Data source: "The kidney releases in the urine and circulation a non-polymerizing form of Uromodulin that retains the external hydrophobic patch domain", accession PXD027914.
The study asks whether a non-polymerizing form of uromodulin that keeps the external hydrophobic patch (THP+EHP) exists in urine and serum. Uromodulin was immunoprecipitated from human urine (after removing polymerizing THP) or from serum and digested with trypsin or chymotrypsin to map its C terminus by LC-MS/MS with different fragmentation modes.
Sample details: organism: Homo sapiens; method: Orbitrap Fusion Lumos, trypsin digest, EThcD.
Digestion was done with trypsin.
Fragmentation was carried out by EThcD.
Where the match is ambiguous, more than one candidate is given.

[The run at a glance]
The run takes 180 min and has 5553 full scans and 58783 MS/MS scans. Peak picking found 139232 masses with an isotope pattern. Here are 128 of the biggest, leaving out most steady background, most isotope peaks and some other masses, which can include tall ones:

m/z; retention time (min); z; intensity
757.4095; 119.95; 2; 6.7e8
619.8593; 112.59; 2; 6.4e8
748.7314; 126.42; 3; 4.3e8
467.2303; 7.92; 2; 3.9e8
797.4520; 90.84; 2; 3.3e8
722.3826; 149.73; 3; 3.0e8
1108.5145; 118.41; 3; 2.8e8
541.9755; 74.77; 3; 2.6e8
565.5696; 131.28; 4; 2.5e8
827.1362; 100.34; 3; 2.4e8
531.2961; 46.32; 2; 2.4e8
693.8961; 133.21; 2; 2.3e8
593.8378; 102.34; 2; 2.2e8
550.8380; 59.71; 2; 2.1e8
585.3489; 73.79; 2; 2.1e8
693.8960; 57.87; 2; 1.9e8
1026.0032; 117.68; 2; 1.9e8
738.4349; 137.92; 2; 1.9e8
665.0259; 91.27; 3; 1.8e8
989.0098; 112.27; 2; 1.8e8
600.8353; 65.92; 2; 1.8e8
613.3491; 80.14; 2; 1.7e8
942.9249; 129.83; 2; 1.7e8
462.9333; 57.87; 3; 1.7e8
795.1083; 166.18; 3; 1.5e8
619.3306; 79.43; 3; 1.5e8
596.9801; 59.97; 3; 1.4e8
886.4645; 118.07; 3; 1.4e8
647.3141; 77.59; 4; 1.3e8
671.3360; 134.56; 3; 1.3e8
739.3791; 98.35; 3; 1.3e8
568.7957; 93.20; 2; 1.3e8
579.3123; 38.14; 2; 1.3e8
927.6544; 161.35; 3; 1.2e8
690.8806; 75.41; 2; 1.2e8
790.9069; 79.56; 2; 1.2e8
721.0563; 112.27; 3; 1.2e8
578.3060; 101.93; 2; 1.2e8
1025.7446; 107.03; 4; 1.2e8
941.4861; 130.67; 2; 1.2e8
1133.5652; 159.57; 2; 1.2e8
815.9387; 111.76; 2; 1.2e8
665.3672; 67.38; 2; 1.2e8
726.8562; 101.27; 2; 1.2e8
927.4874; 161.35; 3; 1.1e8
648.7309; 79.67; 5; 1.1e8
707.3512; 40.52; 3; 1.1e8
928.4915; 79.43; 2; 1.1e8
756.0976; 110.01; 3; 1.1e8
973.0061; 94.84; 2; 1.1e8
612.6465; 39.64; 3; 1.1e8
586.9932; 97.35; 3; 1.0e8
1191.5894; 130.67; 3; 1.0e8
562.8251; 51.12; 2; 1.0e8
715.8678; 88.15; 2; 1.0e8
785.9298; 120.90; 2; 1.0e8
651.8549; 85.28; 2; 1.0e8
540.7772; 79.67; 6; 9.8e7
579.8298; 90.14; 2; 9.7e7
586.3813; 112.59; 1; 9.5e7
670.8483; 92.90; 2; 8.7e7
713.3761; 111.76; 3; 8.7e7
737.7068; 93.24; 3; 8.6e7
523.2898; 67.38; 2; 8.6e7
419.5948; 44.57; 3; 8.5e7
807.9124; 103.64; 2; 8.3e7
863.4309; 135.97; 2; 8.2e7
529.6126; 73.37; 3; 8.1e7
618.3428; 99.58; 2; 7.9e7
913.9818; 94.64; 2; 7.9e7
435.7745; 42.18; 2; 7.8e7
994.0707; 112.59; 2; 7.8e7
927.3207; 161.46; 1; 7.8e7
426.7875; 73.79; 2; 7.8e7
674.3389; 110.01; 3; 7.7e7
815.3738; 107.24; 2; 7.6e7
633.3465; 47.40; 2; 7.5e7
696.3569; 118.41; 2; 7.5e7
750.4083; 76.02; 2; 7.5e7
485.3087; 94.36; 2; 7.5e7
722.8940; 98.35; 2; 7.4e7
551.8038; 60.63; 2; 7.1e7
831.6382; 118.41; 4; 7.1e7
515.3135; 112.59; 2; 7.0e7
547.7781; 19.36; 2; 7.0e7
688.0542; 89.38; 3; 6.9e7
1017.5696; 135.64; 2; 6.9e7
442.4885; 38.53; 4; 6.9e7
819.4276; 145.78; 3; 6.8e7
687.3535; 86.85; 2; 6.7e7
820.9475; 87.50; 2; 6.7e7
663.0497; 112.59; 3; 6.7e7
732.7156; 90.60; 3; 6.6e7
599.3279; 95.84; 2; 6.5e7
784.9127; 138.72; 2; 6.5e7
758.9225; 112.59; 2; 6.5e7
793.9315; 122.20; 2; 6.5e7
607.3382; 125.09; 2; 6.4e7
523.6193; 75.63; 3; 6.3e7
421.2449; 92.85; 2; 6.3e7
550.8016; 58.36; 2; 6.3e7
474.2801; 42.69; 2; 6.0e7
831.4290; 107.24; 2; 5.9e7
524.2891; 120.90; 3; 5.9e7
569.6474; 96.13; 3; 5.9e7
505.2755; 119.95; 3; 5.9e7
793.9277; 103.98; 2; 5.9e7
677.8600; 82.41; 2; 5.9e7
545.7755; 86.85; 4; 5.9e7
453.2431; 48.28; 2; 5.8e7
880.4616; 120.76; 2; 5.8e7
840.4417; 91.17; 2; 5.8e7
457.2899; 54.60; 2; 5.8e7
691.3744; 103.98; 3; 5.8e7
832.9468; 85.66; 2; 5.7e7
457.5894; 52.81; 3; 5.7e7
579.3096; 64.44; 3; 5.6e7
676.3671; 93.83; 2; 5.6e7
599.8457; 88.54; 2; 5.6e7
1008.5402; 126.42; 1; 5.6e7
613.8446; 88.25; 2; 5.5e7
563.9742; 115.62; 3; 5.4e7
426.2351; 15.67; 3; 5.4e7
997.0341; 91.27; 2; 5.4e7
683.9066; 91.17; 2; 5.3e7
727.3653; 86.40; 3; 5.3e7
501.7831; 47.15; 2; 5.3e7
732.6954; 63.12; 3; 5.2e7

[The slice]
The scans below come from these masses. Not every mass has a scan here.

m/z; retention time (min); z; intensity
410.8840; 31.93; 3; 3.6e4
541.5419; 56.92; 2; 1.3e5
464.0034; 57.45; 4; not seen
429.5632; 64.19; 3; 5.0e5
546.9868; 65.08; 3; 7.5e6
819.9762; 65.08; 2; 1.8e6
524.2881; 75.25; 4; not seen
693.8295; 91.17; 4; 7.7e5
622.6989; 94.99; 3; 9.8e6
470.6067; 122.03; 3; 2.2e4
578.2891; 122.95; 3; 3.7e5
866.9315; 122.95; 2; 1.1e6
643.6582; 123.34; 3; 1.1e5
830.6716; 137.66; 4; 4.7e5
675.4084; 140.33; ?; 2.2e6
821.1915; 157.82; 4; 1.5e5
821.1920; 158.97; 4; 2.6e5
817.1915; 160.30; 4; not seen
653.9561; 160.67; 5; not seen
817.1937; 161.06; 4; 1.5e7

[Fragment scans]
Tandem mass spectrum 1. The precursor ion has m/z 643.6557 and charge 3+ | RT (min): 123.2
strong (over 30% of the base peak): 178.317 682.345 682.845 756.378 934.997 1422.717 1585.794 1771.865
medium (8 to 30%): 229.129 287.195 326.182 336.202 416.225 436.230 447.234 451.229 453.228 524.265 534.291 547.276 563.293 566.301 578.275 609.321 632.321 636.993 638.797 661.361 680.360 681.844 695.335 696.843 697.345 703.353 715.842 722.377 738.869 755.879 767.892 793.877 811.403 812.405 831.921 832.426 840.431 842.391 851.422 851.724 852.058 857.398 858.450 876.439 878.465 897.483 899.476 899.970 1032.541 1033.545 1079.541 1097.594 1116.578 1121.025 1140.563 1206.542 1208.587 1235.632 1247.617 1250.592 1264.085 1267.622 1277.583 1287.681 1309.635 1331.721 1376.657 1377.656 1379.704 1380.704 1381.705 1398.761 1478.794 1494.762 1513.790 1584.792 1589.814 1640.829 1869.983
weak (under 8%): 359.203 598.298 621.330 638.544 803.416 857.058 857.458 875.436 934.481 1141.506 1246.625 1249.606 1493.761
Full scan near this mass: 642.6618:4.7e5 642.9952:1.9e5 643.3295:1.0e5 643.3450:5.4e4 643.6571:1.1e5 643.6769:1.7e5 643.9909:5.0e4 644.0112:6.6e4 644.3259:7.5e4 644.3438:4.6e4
Interpretation: YSQLADRIDETLAFMR
Certainty: 99%
Alternatives: none found
What each peak is: 453.228: y3 | 524.265: y4 | 621.330: z5 | 695.335: c6 | 703.353: b12^2 | 722.377: z6 | 738.869: b13^2 | 767.892: z13^2 | 812.405: b14^2 | 831.921: z14^2 | 832.426: z14^2 isotope | 875.436: z15^2 | 1079.541: c9 | 1208.587: c10 | 1235.632: z10 | 1309.635: c11 | 1422.717: c12 | 1493.761: c13 | 1494.762: c13 isotope | 1640.829: c14 | 1771.865: c15

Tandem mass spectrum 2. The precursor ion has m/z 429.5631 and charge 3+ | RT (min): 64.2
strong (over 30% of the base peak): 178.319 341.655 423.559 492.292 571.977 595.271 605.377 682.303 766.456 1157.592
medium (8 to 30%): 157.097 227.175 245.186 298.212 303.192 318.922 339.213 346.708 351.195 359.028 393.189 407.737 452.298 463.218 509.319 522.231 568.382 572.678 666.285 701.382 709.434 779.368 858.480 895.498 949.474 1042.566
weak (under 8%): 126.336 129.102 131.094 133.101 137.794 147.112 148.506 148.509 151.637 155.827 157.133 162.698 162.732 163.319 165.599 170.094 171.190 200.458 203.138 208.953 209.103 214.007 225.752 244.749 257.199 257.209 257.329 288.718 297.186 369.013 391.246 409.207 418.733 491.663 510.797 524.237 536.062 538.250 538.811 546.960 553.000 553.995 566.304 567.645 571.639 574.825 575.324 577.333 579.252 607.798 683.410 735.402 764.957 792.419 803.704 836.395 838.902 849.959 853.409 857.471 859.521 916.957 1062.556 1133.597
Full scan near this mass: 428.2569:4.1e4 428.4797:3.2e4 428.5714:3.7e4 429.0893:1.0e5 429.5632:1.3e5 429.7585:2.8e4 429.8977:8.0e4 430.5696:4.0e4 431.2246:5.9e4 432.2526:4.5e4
Interpretation: HALLGLSGEFDK
Certainty: 99%
Alternatives: none found
What each peak is: 129.102: y1-H2O | 131.094: z1 | 147.112: y1 | 209.103: b2 | 227.175: internal-LL | 298.212: internal-ALL | 303.192: b6^2 | 339.213: c3 | 341.655: y6^2 | 346.708: b7^2 | 393.189: z3 | 409.207: y3 | 423.559: prec-H2O^3 | 452.298: c4 | 492.292: b5 | 509.319: c5 | 522.231: z4 | 538.250: y4 | 566.304: y11-H2O^2 | 579.252: z5 | 595.271: y5 | 605.377: b6 | 666.285: z6 | 682.303: y6 | 709.434: c7 | 766.456: c8 | 779.368: z7 | 836.395: z8 | 895.498: c9 | 949.474: z9 | 1042.566: c10 | 1062.556: z10 | 1133.597: z11 | 1157.592: c11

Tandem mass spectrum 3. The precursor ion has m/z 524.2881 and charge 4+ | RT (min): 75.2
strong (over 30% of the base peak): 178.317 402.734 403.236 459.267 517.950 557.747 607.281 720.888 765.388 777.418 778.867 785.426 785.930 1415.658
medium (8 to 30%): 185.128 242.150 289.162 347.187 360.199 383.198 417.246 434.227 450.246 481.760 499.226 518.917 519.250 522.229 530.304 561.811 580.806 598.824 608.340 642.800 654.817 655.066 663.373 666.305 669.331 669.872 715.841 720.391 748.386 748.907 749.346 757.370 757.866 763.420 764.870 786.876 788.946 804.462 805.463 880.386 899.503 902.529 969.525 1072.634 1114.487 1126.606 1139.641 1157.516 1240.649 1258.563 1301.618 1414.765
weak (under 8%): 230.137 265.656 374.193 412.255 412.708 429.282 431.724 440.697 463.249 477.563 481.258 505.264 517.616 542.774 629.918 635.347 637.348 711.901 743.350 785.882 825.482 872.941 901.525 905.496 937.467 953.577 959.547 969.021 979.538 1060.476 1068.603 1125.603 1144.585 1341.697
Interpretation: C[Carbamidomethyl]LVEVAPLQPIHSLPHQR
Certainty: 90%
Alternatives: none found
What each peak is: 360.199: y6-H2O^2 | 519.250: c4 | 598.824: z10^2 | 663.373: y11^2 | 711.901: y12^2 | 788.946: z14^2 | 899.503: c8 | 959.547: z17^2 | 969.021: c17^2 | 969.525: y8-H2O

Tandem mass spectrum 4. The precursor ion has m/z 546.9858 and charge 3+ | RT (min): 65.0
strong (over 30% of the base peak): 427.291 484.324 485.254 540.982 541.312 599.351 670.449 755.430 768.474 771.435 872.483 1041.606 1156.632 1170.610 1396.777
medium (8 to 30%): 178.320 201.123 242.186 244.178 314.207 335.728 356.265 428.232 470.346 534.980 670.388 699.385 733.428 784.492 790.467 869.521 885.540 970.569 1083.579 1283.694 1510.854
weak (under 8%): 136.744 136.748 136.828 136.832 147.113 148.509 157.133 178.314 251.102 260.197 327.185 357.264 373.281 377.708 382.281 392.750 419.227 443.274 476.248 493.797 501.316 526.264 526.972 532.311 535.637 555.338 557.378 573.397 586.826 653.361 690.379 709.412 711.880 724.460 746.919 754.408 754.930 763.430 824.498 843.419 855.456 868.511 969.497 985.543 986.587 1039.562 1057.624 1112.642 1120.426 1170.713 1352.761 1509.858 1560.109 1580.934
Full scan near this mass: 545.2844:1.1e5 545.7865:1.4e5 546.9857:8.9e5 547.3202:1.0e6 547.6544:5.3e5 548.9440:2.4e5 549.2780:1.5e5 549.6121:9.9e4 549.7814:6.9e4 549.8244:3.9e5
Interpretation: LKPQDATTNPSLLLK
Certainty: 99%
Alternatives: none found
What each peak is: 147.113: y1 | 201.123: internal-SL | 242.186: b2 | 244.178: z2 | 260.197: y2 | 314.207: internal-SLL | 327.185: b6^2 | 335.728: y6^2 | 356.265: c3 | 357.264: z3 | 373.281: y3 | 377.708: b7^2 | 392.750: y7^2 | 419.227: b8-H2O^2 | 427.291: internal-SLLL | 428.232: b8^2 | 443.274: y8^2 | 470.346: z4 | 476.248: b9-H2O^2 | 484.324: c4 | 485.254: b9^2 | 493.797: y9^2 | 540.982: prec-H2O^3 | 541.312: prec-NH3^3 | 557.378: z5 | 573.397: y5 | 586.826: y11^2 | 599.351: c5 | 653.361: b6 | 670.388: c6 | 670.449: y6 | 690.379: b13^2 | 699.385: y13^2 | 746.919: b14^2 | 754.408: b7 | 755.430: c14^2 | 763.430: y14^2 | 768.474: z7 | 771.435: c7 | 784.492: y7 | 855.456: b8 | 868.511: y8-NH3 | 869.521: z8 | 872.483: c8 | 885.540: y8 | 969.497: b9 | 970.569: z9 | 986.587: y9 | 1041.606: z10 | 1057.624: y10 | 1083.579: c10 | 1156.632: z11 | 1170.610: c11 | 1283.694: c12 | 1396.777: c13 | 1509.858: c14 | 1510.854: z14+H

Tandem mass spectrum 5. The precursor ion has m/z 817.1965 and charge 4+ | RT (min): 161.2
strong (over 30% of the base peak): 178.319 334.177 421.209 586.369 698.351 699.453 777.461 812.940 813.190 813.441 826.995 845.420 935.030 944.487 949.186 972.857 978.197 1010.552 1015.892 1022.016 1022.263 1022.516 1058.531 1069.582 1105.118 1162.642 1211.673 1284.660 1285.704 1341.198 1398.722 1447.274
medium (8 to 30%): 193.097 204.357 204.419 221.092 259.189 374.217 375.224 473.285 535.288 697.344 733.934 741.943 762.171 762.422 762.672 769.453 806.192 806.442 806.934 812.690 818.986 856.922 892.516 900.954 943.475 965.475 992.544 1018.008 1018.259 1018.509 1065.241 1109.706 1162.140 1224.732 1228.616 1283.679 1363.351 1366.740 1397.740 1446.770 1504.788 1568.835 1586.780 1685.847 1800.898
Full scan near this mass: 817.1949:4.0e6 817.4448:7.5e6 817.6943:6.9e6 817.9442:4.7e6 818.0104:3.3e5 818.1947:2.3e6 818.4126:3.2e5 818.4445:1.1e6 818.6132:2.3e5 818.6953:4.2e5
Interpretation: GYLSPYFVNKPDTMVAELDSPLILLVDKK
Certainty: 90%
Alternatives: none found
What each peak is: 193.097: a2 | 221.092: b2 | 259.189: z2 | 334.177: b3 | 374.217: z3 | 375.224: z3+H | 421.209: b4 | 473.285: z4 | 535.288: c5 | 586.369: z5 | 697.344: c6-H | 698.351: c6 | 699.453: z6 | 733.934: z13^2 | 741.943: y13^2 | 762.171: y27^4 | 762.422: y27^4 isotope | 762.672: y27^4 2nd isotope | 769.453: z14^2 | 777.461: y14^2 | 812.690: prec-H2O^4 | 812.940: prec-NH3^4 | 813.190: prec-NH3^4 isotope | 813.441: prec-NH3^4 2nd isotope | 818.986: z15^2 | 826.995: y15^2 | 845.420: c7 | 856.922: b15^2 | 892.516: y16^2 | 900.954: c16^2 | 935.030: z17^2 | 943.475: c8-H | 944.487: c8 | 949.186: y25^3 | 965.475: c17^2 | 972.857: z26^3 | 978.197: y26^3 | 992.544: z18^2 | 1010.552: z27^3 | 1015.892: y27^3 | 1022.016: c18^2 | 1058.531: c9 | 1105.118: z20^2 | 1109.706: z10 | 1162.140: z21^2 | 1162.642: z21^2 isotope | 1211.673: z22^2 | 1224.732: z11 | 1283.679: c11 | 1284.660: c23^2 | 1341.198: c24^2 | 1366.740: z24^2 | 1397.740: c25^2 | 1447.274: c26^2 | 1504.788: c27^2 | 1568.835: c28^2 | 1800.898: c16

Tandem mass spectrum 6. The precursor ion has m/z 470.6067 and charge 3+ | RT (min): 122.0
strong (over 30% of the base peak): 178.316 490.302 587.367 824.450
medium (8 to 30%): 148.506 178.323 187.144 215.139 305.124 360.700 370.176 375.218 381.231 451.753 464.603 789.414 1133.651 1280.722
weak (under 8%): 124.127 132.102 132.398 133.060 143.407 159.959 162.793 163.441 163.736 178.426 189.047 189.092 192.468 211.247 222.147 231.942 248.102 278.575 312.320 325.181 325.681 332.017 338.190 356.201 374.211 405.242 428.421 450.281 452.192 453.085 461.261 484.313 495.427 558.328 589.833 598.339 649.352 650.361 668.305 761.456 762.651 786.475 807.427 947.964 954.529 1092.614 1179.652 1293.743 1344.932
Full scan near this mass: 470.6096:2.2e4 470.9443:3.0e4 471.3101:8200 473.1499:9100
Interpretation: TISLYAASIPVFK
Certainty: 99%
Alternatives: none found
What each peak is: 187.144: a2 | 215.139: b2 | 381.231: y7^2 | 464.603: prec-H2O^3 | 490.302: y4 | 587.367: z5 | 598.339: y11^2 | 649.352: b6 | 761.456: y7 | 789.414: b8-H2O | 807.427: b8 | 824.450: c8 | 1092.614: z10 | 1133.651: c11 | 1179.652: z11 | 1280.722: c12 | 1293.743: z12+H

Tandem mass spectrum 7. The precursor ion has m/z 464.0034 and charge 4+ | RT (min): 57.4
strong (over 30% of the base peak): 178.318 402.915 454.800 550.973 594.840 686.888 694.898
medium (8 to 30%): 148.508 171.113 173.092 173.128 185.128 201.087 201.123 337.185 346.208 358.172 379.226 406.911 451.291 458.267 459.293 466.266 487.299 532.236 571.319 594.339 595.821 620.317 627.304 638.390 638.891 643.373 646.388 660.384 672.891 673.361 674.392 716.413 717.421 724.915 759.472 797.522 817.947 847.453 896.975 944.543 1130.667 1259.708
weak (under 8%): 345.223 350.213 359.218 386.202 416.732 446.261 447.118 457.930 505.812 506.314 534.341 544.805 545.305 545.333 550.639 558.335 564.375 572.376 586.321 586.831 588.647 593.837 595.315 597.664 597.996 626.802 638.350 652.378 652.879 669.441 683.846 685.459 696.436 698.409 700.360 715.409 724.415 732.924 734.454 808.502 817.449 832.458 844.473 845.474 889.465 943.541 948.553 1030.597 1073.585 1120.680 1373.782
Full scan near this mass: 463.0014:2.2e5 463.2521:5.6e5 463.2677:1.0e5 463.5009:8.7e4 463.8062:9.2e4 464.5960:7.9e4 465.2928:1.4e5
Interpretation: unidentified

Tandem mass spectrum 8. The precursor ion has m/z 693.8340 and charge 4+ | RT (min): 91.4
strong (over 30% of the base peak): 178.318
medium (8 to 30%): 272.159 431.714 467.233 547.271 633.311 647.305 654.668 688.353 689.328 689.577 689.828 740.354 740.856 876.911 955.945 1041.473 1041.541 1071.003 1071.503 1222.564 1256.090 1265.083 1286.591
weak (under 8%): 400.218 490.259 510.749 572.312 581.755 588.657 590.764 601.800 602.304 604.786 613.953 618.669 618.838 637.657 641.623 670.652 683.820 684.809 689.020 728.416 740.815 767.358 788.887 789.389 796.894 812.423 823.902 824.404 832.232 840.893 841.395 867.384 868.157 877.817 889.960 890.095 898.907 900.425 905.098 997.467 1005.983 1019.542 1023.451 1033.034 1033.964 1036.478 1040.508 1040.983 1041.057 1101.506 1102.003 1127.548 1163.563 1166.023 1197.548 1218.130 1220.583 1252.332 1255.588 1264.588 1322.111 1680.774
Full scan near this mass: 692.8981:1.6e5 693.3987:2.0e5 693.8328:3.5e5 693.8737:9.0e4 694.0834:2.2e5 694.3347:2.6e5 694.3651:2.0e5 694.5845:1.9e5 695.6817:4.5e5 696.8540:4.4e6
Interpretation: RC[Carbamidomethyl]DALFVASC[Carbamidomethyl]LPASDDSYRELQAK
Certainty: 99%
Alternatives: none found
What each peak is: 431.714: b7^2 | 467.233: b8^2 | 510.749: b9^2 | 547.271: z9^2 | 572.312: z5 | 581.755: b10-H2O^2 | 590.764: b10^2 | 604.786: z10^2 | 613.953: y16^3 | 633.311: c5 | 647.305: b11^2 | 670.652: y18^3 | 683.820: z12^2 | 689.328: prec-H2O^4 | 689.577: prec-NH3^4 | 689.828: prec-NH3^4 isotope | 728.416: z6 | 740.354: y13^2 | 740.856: y13^2 isotope | 788.887: z14^2 | 789.389: z14^2 isotope | 796.894: y14^2 | 840.893: c15^2 | 841.395: c15^2 isotope | 876.911: y15^2 | 955.945: y17^2 | 997.467: z18^2 | 1023.451: c18^2 | 1071.003: z19^2 | 1071.503: z19^2 isotope | 1101.506: c19^2 | 1102.003: c19^2 isotope | 1127.548: z20^2 | 1166.023: c20^2 | 1197.548: c10 | 1220.583: z22^2 | 1222.564: c21^2 | 1286.591: c22^2 | 1322.111: c23^2 | 1680.774: c15

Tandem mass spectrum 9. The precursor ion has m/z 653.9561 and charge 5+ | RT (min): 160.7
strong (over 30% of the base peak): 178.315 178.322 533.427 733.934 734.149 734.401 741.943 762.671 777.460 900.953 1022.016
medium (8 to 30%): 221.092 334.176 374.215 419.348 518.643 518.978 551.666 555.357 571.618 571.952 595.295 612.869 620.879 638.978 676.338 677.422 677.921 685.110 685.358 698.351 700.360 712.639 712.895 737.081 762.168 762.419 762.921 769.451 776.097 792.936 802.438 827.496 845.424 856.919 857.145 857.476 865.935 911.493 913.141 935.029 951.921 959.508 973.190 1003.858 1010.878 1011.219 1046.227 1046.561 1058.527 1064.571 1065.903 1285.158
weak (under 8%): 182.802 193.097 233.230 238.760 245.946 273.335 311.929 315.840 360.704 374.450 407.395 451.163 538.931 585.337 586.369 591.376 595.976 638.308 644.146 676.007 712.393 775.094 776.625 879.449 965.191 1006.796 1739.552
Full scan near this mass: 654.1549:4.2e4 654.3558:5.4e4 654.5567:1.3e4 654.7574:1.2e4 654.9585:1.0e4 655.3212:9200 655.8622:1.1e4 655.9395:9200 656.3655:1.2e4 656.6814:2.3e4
The same neutral mass as scan 5, at another charge. Recurring here: that scan's c18^2, y13^2, y14^2, z3, z5, z13^2, z14^2 and z17^2.
Interpretation: GYLSPYFVNKPDTMVAELDSPLILLVDKK
Certainty: 99%
Alternatives: none found
What each peak is: 193.097: a2 | 221.092: b2 | 334.176: b3 | 374.215: z3 | 518.643: y14^3 | 518.978: y14^3 isotope | 551.666: y15^3 | 555.357: z10^2 | 586.369: z5 | 612.869: z11^2 | 620.879: y11^2 | 677.422: y12^2 | 677.921: y12^2 isotope | 698.351: c6 | 733.934: z13^2 | 737.081: z20^3 | 741.943: y13^2 | 769.451: z14^2 | 775.094: z21^3 | 777.460: y14^2 | 845.424: c7 | 856.919: b15^2 | 857.145: z23^3 | 900.953: c16^2 | 911.493: z24^3 | 935.029: z17^2 | 1022.016: c18^2 | 1046.227: c28^3 | 1046.561: c28^3 isotope | 1058.527: c9

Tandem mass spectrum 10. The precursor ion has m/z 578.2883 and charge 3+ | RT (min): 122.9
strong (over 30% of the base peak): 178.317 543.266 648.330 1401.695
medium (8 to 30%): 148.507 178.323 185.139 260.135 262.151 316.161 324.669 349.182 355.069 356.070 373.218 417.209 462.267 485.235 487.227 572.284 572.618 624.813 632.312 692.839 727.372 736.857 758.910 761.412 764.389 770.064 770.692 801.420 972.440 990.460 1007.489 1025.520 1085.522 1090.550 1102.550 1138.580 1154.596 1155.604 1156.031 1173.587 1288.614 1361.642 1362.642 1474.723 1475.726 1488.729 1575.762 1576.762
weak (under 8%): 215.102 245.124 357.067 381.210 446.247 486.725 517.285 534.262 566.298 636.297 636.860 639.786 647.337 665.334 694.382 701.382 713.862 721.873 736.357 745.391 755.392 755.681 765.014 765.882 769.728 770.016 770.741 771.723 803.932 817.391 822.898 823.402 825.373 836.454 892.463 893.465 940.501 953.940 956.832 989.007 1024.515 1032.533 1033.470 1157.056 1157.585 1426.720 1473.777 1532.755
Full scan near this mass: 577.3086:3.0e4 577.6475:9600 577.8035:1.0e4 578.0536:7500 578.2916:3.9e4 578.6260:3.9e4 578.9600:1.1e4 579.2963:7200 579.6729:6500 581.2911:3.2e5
Interpretation: ANGLEPQDFIADISSR
Certainty: 99%
Alternatives: none found
What each peak is: 245.124: y2-NH3 | 260.135: c3 | 262.151: y2 | 324.669: y6^2 | 349.182: y3 | 373.218: c4 | 381.210: y7^2 | 446.247: z4 | 462.267: y4 | 485.235: b5 | 572.284: prec-H2O^3 | 572.618: prec-H2O^3 isotope | 624.813: y11^2 | 632.312: z6 | 648.330: y6 | 727.372: c7 | 745.391: z7 | 761.412: y7 | 822.898: y15-NH3^2 | 823.402: z15^2 | 825.373: b8 | 892.463: z8 | 893.465: z8+H | 972.440: b9 | 1007.489: z9 | 1085.522: b10 | 1102.550: c10 | 1173.587: c11 | 1288.614: c12 | 1361.642: z12 | 1362.642: z12+H | 1401.695: c13 | 1474.723: z13 | 1475.726: z13+H | 1488.729: c14 | 1532.755: z14+H | 1575.762: c15 | 1576.762: c15 isotope

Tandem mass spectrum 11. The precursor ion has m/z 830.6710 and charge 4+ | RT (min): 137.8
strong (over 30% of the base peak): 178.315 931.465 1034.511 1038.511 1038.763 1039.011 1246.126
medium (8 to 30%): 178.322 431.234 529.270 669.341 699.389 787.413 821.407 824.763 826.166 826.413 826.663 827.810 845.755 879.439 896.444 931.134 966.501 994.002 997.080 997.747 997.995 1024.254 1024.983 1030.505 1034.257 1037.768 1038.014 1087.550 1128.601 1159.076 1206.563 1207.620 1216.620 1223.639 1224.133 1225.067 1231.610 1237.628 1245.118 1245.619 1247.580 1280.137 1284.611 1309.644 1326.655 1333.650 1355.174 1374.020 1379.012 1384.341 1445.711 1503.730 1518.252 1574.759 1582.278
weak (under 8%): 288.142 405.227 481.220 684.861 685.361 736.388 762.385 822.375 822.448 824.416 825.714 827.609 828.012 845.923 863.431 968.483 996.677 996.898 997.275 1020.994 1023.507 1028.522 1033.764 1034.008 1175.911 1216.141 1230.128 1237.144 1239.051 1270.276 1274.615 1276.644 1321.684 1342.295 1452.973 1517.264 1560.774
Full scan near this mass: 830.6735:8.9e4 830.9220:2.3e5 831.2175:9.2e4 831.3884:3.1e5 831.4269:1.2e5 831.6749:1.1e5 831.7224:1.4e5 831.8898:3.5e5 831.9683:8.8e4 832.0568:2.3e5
Interpretation: RAADAPYTDPYQALIMASLVEKETGVPQER
Certainty: 90%
Alternatives: none found
What each peak is: 288.142: z2 | 431.234: c4 | 481.220: b9^2 | 529.270: y4 | 669.341: z6 | 684.861: z12^2 | 685.361: y6 | 736.388: y13^2 | 762.385: c7 | 826.166: prec-H2O^4 | 826.413: prec-NH3^4 | 826.663: prec-NH3^4 isotope | 863.431: c8 | 931.134: b26^3 | 931.465: b26^3 isotope | 1237.628: y22^2 | 1280.137: z23^2 | 1309.644: b24-NH3^2 | 1326.655: c24^2 | 1355.174: c25^2 | 1445.711: z26^2 | 1517.264: c28^2 | 1582.278: y29^2

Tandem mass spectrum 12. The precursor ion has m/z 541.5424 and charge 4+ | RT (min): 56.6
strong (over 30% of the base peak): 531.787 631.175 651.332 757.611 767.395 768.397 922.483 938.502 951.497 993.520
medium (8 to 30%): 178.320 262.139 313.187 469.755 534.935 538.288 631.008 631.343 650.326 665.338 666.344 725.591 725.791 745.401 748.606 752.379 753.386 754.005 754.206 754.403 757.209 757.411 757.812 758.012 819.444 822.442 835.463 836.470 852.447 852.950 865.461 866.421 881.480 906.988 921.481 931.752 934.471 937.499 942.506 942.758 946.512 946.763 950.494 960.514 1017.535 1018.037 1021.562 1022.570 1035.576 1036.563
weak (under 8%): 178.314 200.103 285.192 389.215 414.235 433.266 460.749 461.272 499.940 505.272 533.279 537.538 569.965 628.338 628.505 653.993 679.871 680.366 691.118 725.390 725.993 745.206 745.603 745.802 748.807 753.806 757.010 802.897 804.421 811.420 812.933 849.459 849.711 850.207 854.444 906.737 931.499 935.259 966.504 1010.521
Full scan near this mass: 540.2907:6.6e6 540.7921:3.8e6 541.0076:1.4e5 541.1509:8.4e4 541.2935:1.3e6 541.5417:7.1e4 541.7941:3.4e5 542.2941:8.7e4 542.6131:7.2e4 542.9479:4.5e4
Interpretation: none found
Seems to contain ions of: AAGLTQYLDK, 2+, precursor 540.29. Ions: 200.103: b3 | 262.139: y2 | 313.187: b4 | 414.235: b5 | 538.288: y4 | 666.344: y5 | 767.395: y6 | 937.499: y8

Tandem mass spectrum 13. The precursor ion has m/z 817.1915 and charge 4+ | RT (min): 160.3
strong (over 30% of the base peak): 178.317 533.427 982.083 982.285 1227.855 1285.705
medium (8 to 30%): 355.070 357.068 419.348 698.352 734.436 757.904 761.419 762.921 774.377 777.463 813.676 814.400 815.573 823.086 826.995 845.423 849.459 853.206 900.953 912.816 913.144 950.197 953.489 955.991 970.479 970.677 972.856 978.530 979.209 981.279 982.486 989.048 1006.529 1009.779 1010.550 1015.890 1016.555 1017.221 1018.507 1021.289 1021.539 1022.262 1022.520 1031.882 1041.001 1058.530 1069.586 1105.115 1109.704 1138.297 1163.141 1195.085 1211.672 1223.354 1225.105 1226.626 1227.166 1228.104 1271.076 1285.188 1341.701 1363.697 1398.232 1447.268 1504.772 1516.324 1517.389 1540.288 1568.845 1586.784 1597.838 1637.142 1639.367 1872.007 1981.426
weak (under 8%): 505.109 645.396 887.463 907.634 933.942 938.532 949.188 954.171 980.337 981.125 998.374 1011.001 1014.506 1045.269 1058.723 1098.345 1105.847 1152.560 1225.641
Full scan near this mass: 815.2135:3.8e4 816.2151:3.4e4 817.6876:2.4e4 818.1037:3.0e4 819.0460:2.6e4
The same neutral mass as scan 9, at another charge and at about the same time. Recurring here: that scan's c6, c7, c9, c16^2 and y14^2.
Interpretation: GYLSPYFVNKPDTMVAELDSPLILLVDKK
Certainty: 99%
Alternatives: none found
What each peak is: 698.352: c6 | 777.463: y14^2 | 826.995: y15^2 | 845.423: c7 | 900.953: c16^2 | 949.188: y25^3 | 972.856: z26^3 | 1010.550: z27^3 | 1015.890: y27^3 | 1058.530: c9 | 1105.115: z20^2 | 1109.704: z10 | 1152.560: b10-NH3 | 1211.672: z22^2 | 1228.104: c22^2 | 1447.268: c26^2 | 1504.772: c27^2 | 1568.845: c28^2

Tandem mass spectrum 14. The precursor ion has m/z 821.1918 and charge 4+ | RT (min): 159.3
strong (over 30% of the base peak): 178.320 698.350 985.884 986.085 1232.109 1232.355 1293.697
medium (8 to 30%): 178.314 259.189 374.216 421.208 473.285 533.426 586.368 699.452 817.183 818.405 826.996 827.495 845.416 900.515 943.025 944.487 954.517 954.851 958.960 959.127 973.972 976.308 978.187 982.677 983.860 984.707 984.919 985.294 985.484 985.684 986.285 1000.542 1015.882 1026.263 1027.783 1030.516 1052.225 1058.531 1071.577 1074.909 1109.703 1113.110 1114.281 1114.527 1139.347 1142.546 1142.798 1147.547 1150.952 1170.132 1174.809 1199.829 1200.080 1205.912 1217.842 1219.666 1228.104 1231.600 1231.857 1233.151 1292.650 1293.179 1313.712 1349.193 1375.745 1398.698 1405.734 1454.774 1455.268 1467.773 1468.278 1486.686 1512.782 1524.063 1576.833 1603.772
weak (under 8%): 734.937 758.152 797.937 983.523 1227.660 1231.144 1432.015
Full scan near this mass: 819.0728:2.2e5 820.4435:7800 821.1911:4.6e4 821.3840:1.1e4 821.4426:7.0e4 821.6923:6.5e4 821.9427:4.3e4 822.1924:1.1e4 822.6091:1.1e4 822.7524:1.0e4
Relative to scan 5, the neutral mass is about 15.98 Da heavier. Recurring here: scan 5's c9, y15^2, z2, z3, z4, z5, z6 and z10. Shifted by that mass, divided by the ion's charge: that scan's c23^2 to 1292.650, c24^2 to 1349.193, c25^2 to 1405.734, c26^2 to 1455.268, c27^2 to 1512.782.
Interpretation: GYLSPYFVNKPDTM[Oxidation]VAELDSPLILLVDKK
Certainty: 99%
Alternatives: none found
What each peak is: 259.189: z2 | 374.216: z3 | 421.208: b4 | 473.285: z4 | 586.368: z5 | 698.350: c6 | 699.452: z6 | 826.996: y15^2 | 827.495: y15^2 isotope | 845.416: c7 | 900.515: y16^2 | 943.025: z17^2 | 944.487: c8 | 954.517: y25^3 | 954.851: y25^3 isotope | 978.187: z26^3 | 983.523: y26^3 | 983.860: y26^3 isotope | 1000.542: z18^2 | 1015.882: z27^3 | 1058.531: c9 | 1109.703: z10 | 1113.110: z20^2 | 1170.132: z21^2 | 1219.666: z22^2 | 1292.650: c23^2 | 1349.193: c24^2 | 1398.698: c12 | 1405.734: c25^2 | 1455.268: c26^2 | 1512.782: c27^2 | 1576.833: c28^2

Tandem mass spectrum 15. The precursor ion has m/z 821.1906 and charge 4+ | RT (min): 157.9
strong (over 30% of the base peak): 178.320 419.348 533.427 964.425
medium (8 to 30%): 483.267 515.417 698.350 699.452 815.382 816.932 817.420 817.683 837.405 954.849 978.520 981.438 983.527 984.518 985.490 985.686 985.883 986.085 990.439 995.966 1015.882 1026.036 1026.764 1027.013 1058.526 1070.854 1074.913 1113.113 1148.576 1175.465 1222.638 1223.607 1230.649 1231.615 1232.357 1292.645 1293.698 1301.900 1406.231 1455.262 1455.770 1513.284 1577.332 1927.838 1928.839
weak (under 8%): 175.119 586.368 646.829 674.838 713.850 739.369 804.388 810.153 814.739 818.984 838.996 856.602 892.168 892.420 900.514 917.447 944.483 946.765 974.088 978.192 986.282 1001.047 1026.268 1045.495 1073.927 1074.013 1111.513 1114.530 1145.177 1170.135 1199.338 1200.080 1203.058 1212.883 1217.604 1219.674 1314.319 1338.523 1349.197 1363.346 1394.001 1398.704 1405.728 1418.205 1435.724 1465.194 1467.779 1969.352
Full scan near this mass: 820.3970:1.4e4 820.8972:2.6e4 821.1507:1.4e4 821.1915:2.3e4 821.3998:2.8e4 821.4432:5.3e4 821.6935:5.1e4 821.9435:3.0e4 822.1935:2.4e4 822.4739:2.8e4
The same precursor as scan 14. Recurring here: that scan's y26^3, z5, z6, z20^2, z21^2, z22^2, z26^3 and z27^3.
Interpretation: GYLSPYFVNKPDTM[Oxidation]VAELDSPLILLVDKK
Certainty: 90%
Alternatives: none found
What each peak is: 586.368: z5 | 698.350: c6 | 699.452: z6 | 815.382: b14^2 | 816.932: prec-NH3^4 | 818.984: z15^2 | 900.514: y16^2 | 944.483: c8 | 978.192: z26^3 | 983.527: y26^3 | 1015.882: z27^3 | 1058.526: c9 | 1113.113: z20^2 | 1170.135: z21^2 | 1219.674: z22^2 | 1292.645: c23^2 | 1349.197: c24^2 | 1398.704: c12 | 1405.728: c25^2 | 1406.231: c25^2 isotope | 1455.262: c26^2 | 1455.770: c26^2 isotope

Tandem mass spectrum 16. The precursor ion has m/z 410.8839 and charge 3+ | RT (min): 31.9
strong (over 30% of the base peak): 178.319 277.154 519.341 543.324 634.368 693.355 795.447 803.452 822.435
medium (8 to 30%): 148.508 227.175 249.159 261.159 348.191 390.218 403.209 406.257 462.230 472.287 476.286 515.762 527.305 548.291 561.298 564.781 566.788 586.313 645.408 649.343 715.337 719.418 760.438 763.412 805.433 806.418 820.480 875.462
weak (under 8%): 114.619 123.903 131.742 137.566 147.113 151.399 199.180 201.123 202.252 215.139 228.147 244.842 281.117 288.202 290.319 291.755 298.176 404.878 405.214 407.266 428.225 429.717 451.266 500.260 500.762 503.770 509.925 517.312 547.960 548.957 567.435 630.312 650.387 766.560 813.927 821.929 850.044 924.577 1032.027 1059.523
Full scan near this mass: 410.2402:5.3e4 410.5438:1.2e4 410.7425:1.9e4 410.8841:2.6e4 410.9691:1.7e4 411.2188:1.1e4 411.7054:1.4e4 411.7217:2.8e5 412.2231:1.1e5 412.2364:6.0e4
Interpretation: VTWIKDDEPK
Certainty: 55%
Alternatives: none found
What each peak is: 147.113: y1 | 201.123: b2 | 228.147: z2 | 404.878: prec-H2O^3 | 405.214: prec-H2O^3 isotope | 429.717: b7^2 | 515.762: y8^2 | 517.312: c4 | 645.408: c5 | 715.337: z6 | 760.438: c6 | 875.462: c7

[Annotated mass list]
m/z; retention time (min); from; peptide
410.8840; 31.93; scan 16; VTWIKDDEPK (uncertain)
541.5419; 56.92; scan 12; unlabelled
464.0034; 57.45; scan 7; unlabelled
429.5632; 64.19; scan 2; HALLGLSGEFDK
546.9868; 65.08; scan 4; LKPQDATTNPSLLLK
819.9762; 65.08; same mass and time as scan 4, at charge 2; LKPQDATTNPSLLLK
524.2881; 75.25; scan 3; C[Carbamidomethyl]LVEVAPLQPIHSLPHQR
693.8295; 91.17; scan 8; RC[Carbamidomethyl]DALFVASC[Carbamidomethyl]LPASDDSYRELQAK
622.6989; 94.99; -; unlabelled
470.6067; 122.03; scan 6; TISLYAASIPVFK
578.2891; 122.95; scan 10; ANGLEPQDFIADISSR
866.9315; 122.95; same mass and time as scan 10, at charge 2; ANGLEPQDFIADISSR
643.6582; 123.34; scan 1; YSQLADRIDETLAFMR
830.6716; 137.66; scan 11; RAADAPYTDPYQALIMASLVEKETGVPQER
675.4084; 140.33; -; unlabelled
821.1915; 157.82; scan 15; GYLSPYFVNKPDTM[Oxidation]VAELDSPLILLVDKK
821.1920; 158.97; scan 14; GYLSPYFVNKPDTM[Oxidation]VAELDSPLILLVDKK
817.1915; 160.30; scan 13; GYLSPYFVNKPDTMVAELDSPLILLVDKK
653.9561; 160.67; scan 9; GYLSPYFVNKPDTMVAELDSPLILLVDKK
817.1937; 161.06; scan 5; GYLSPYFVNKPDTMVAELDSPLILLVDKK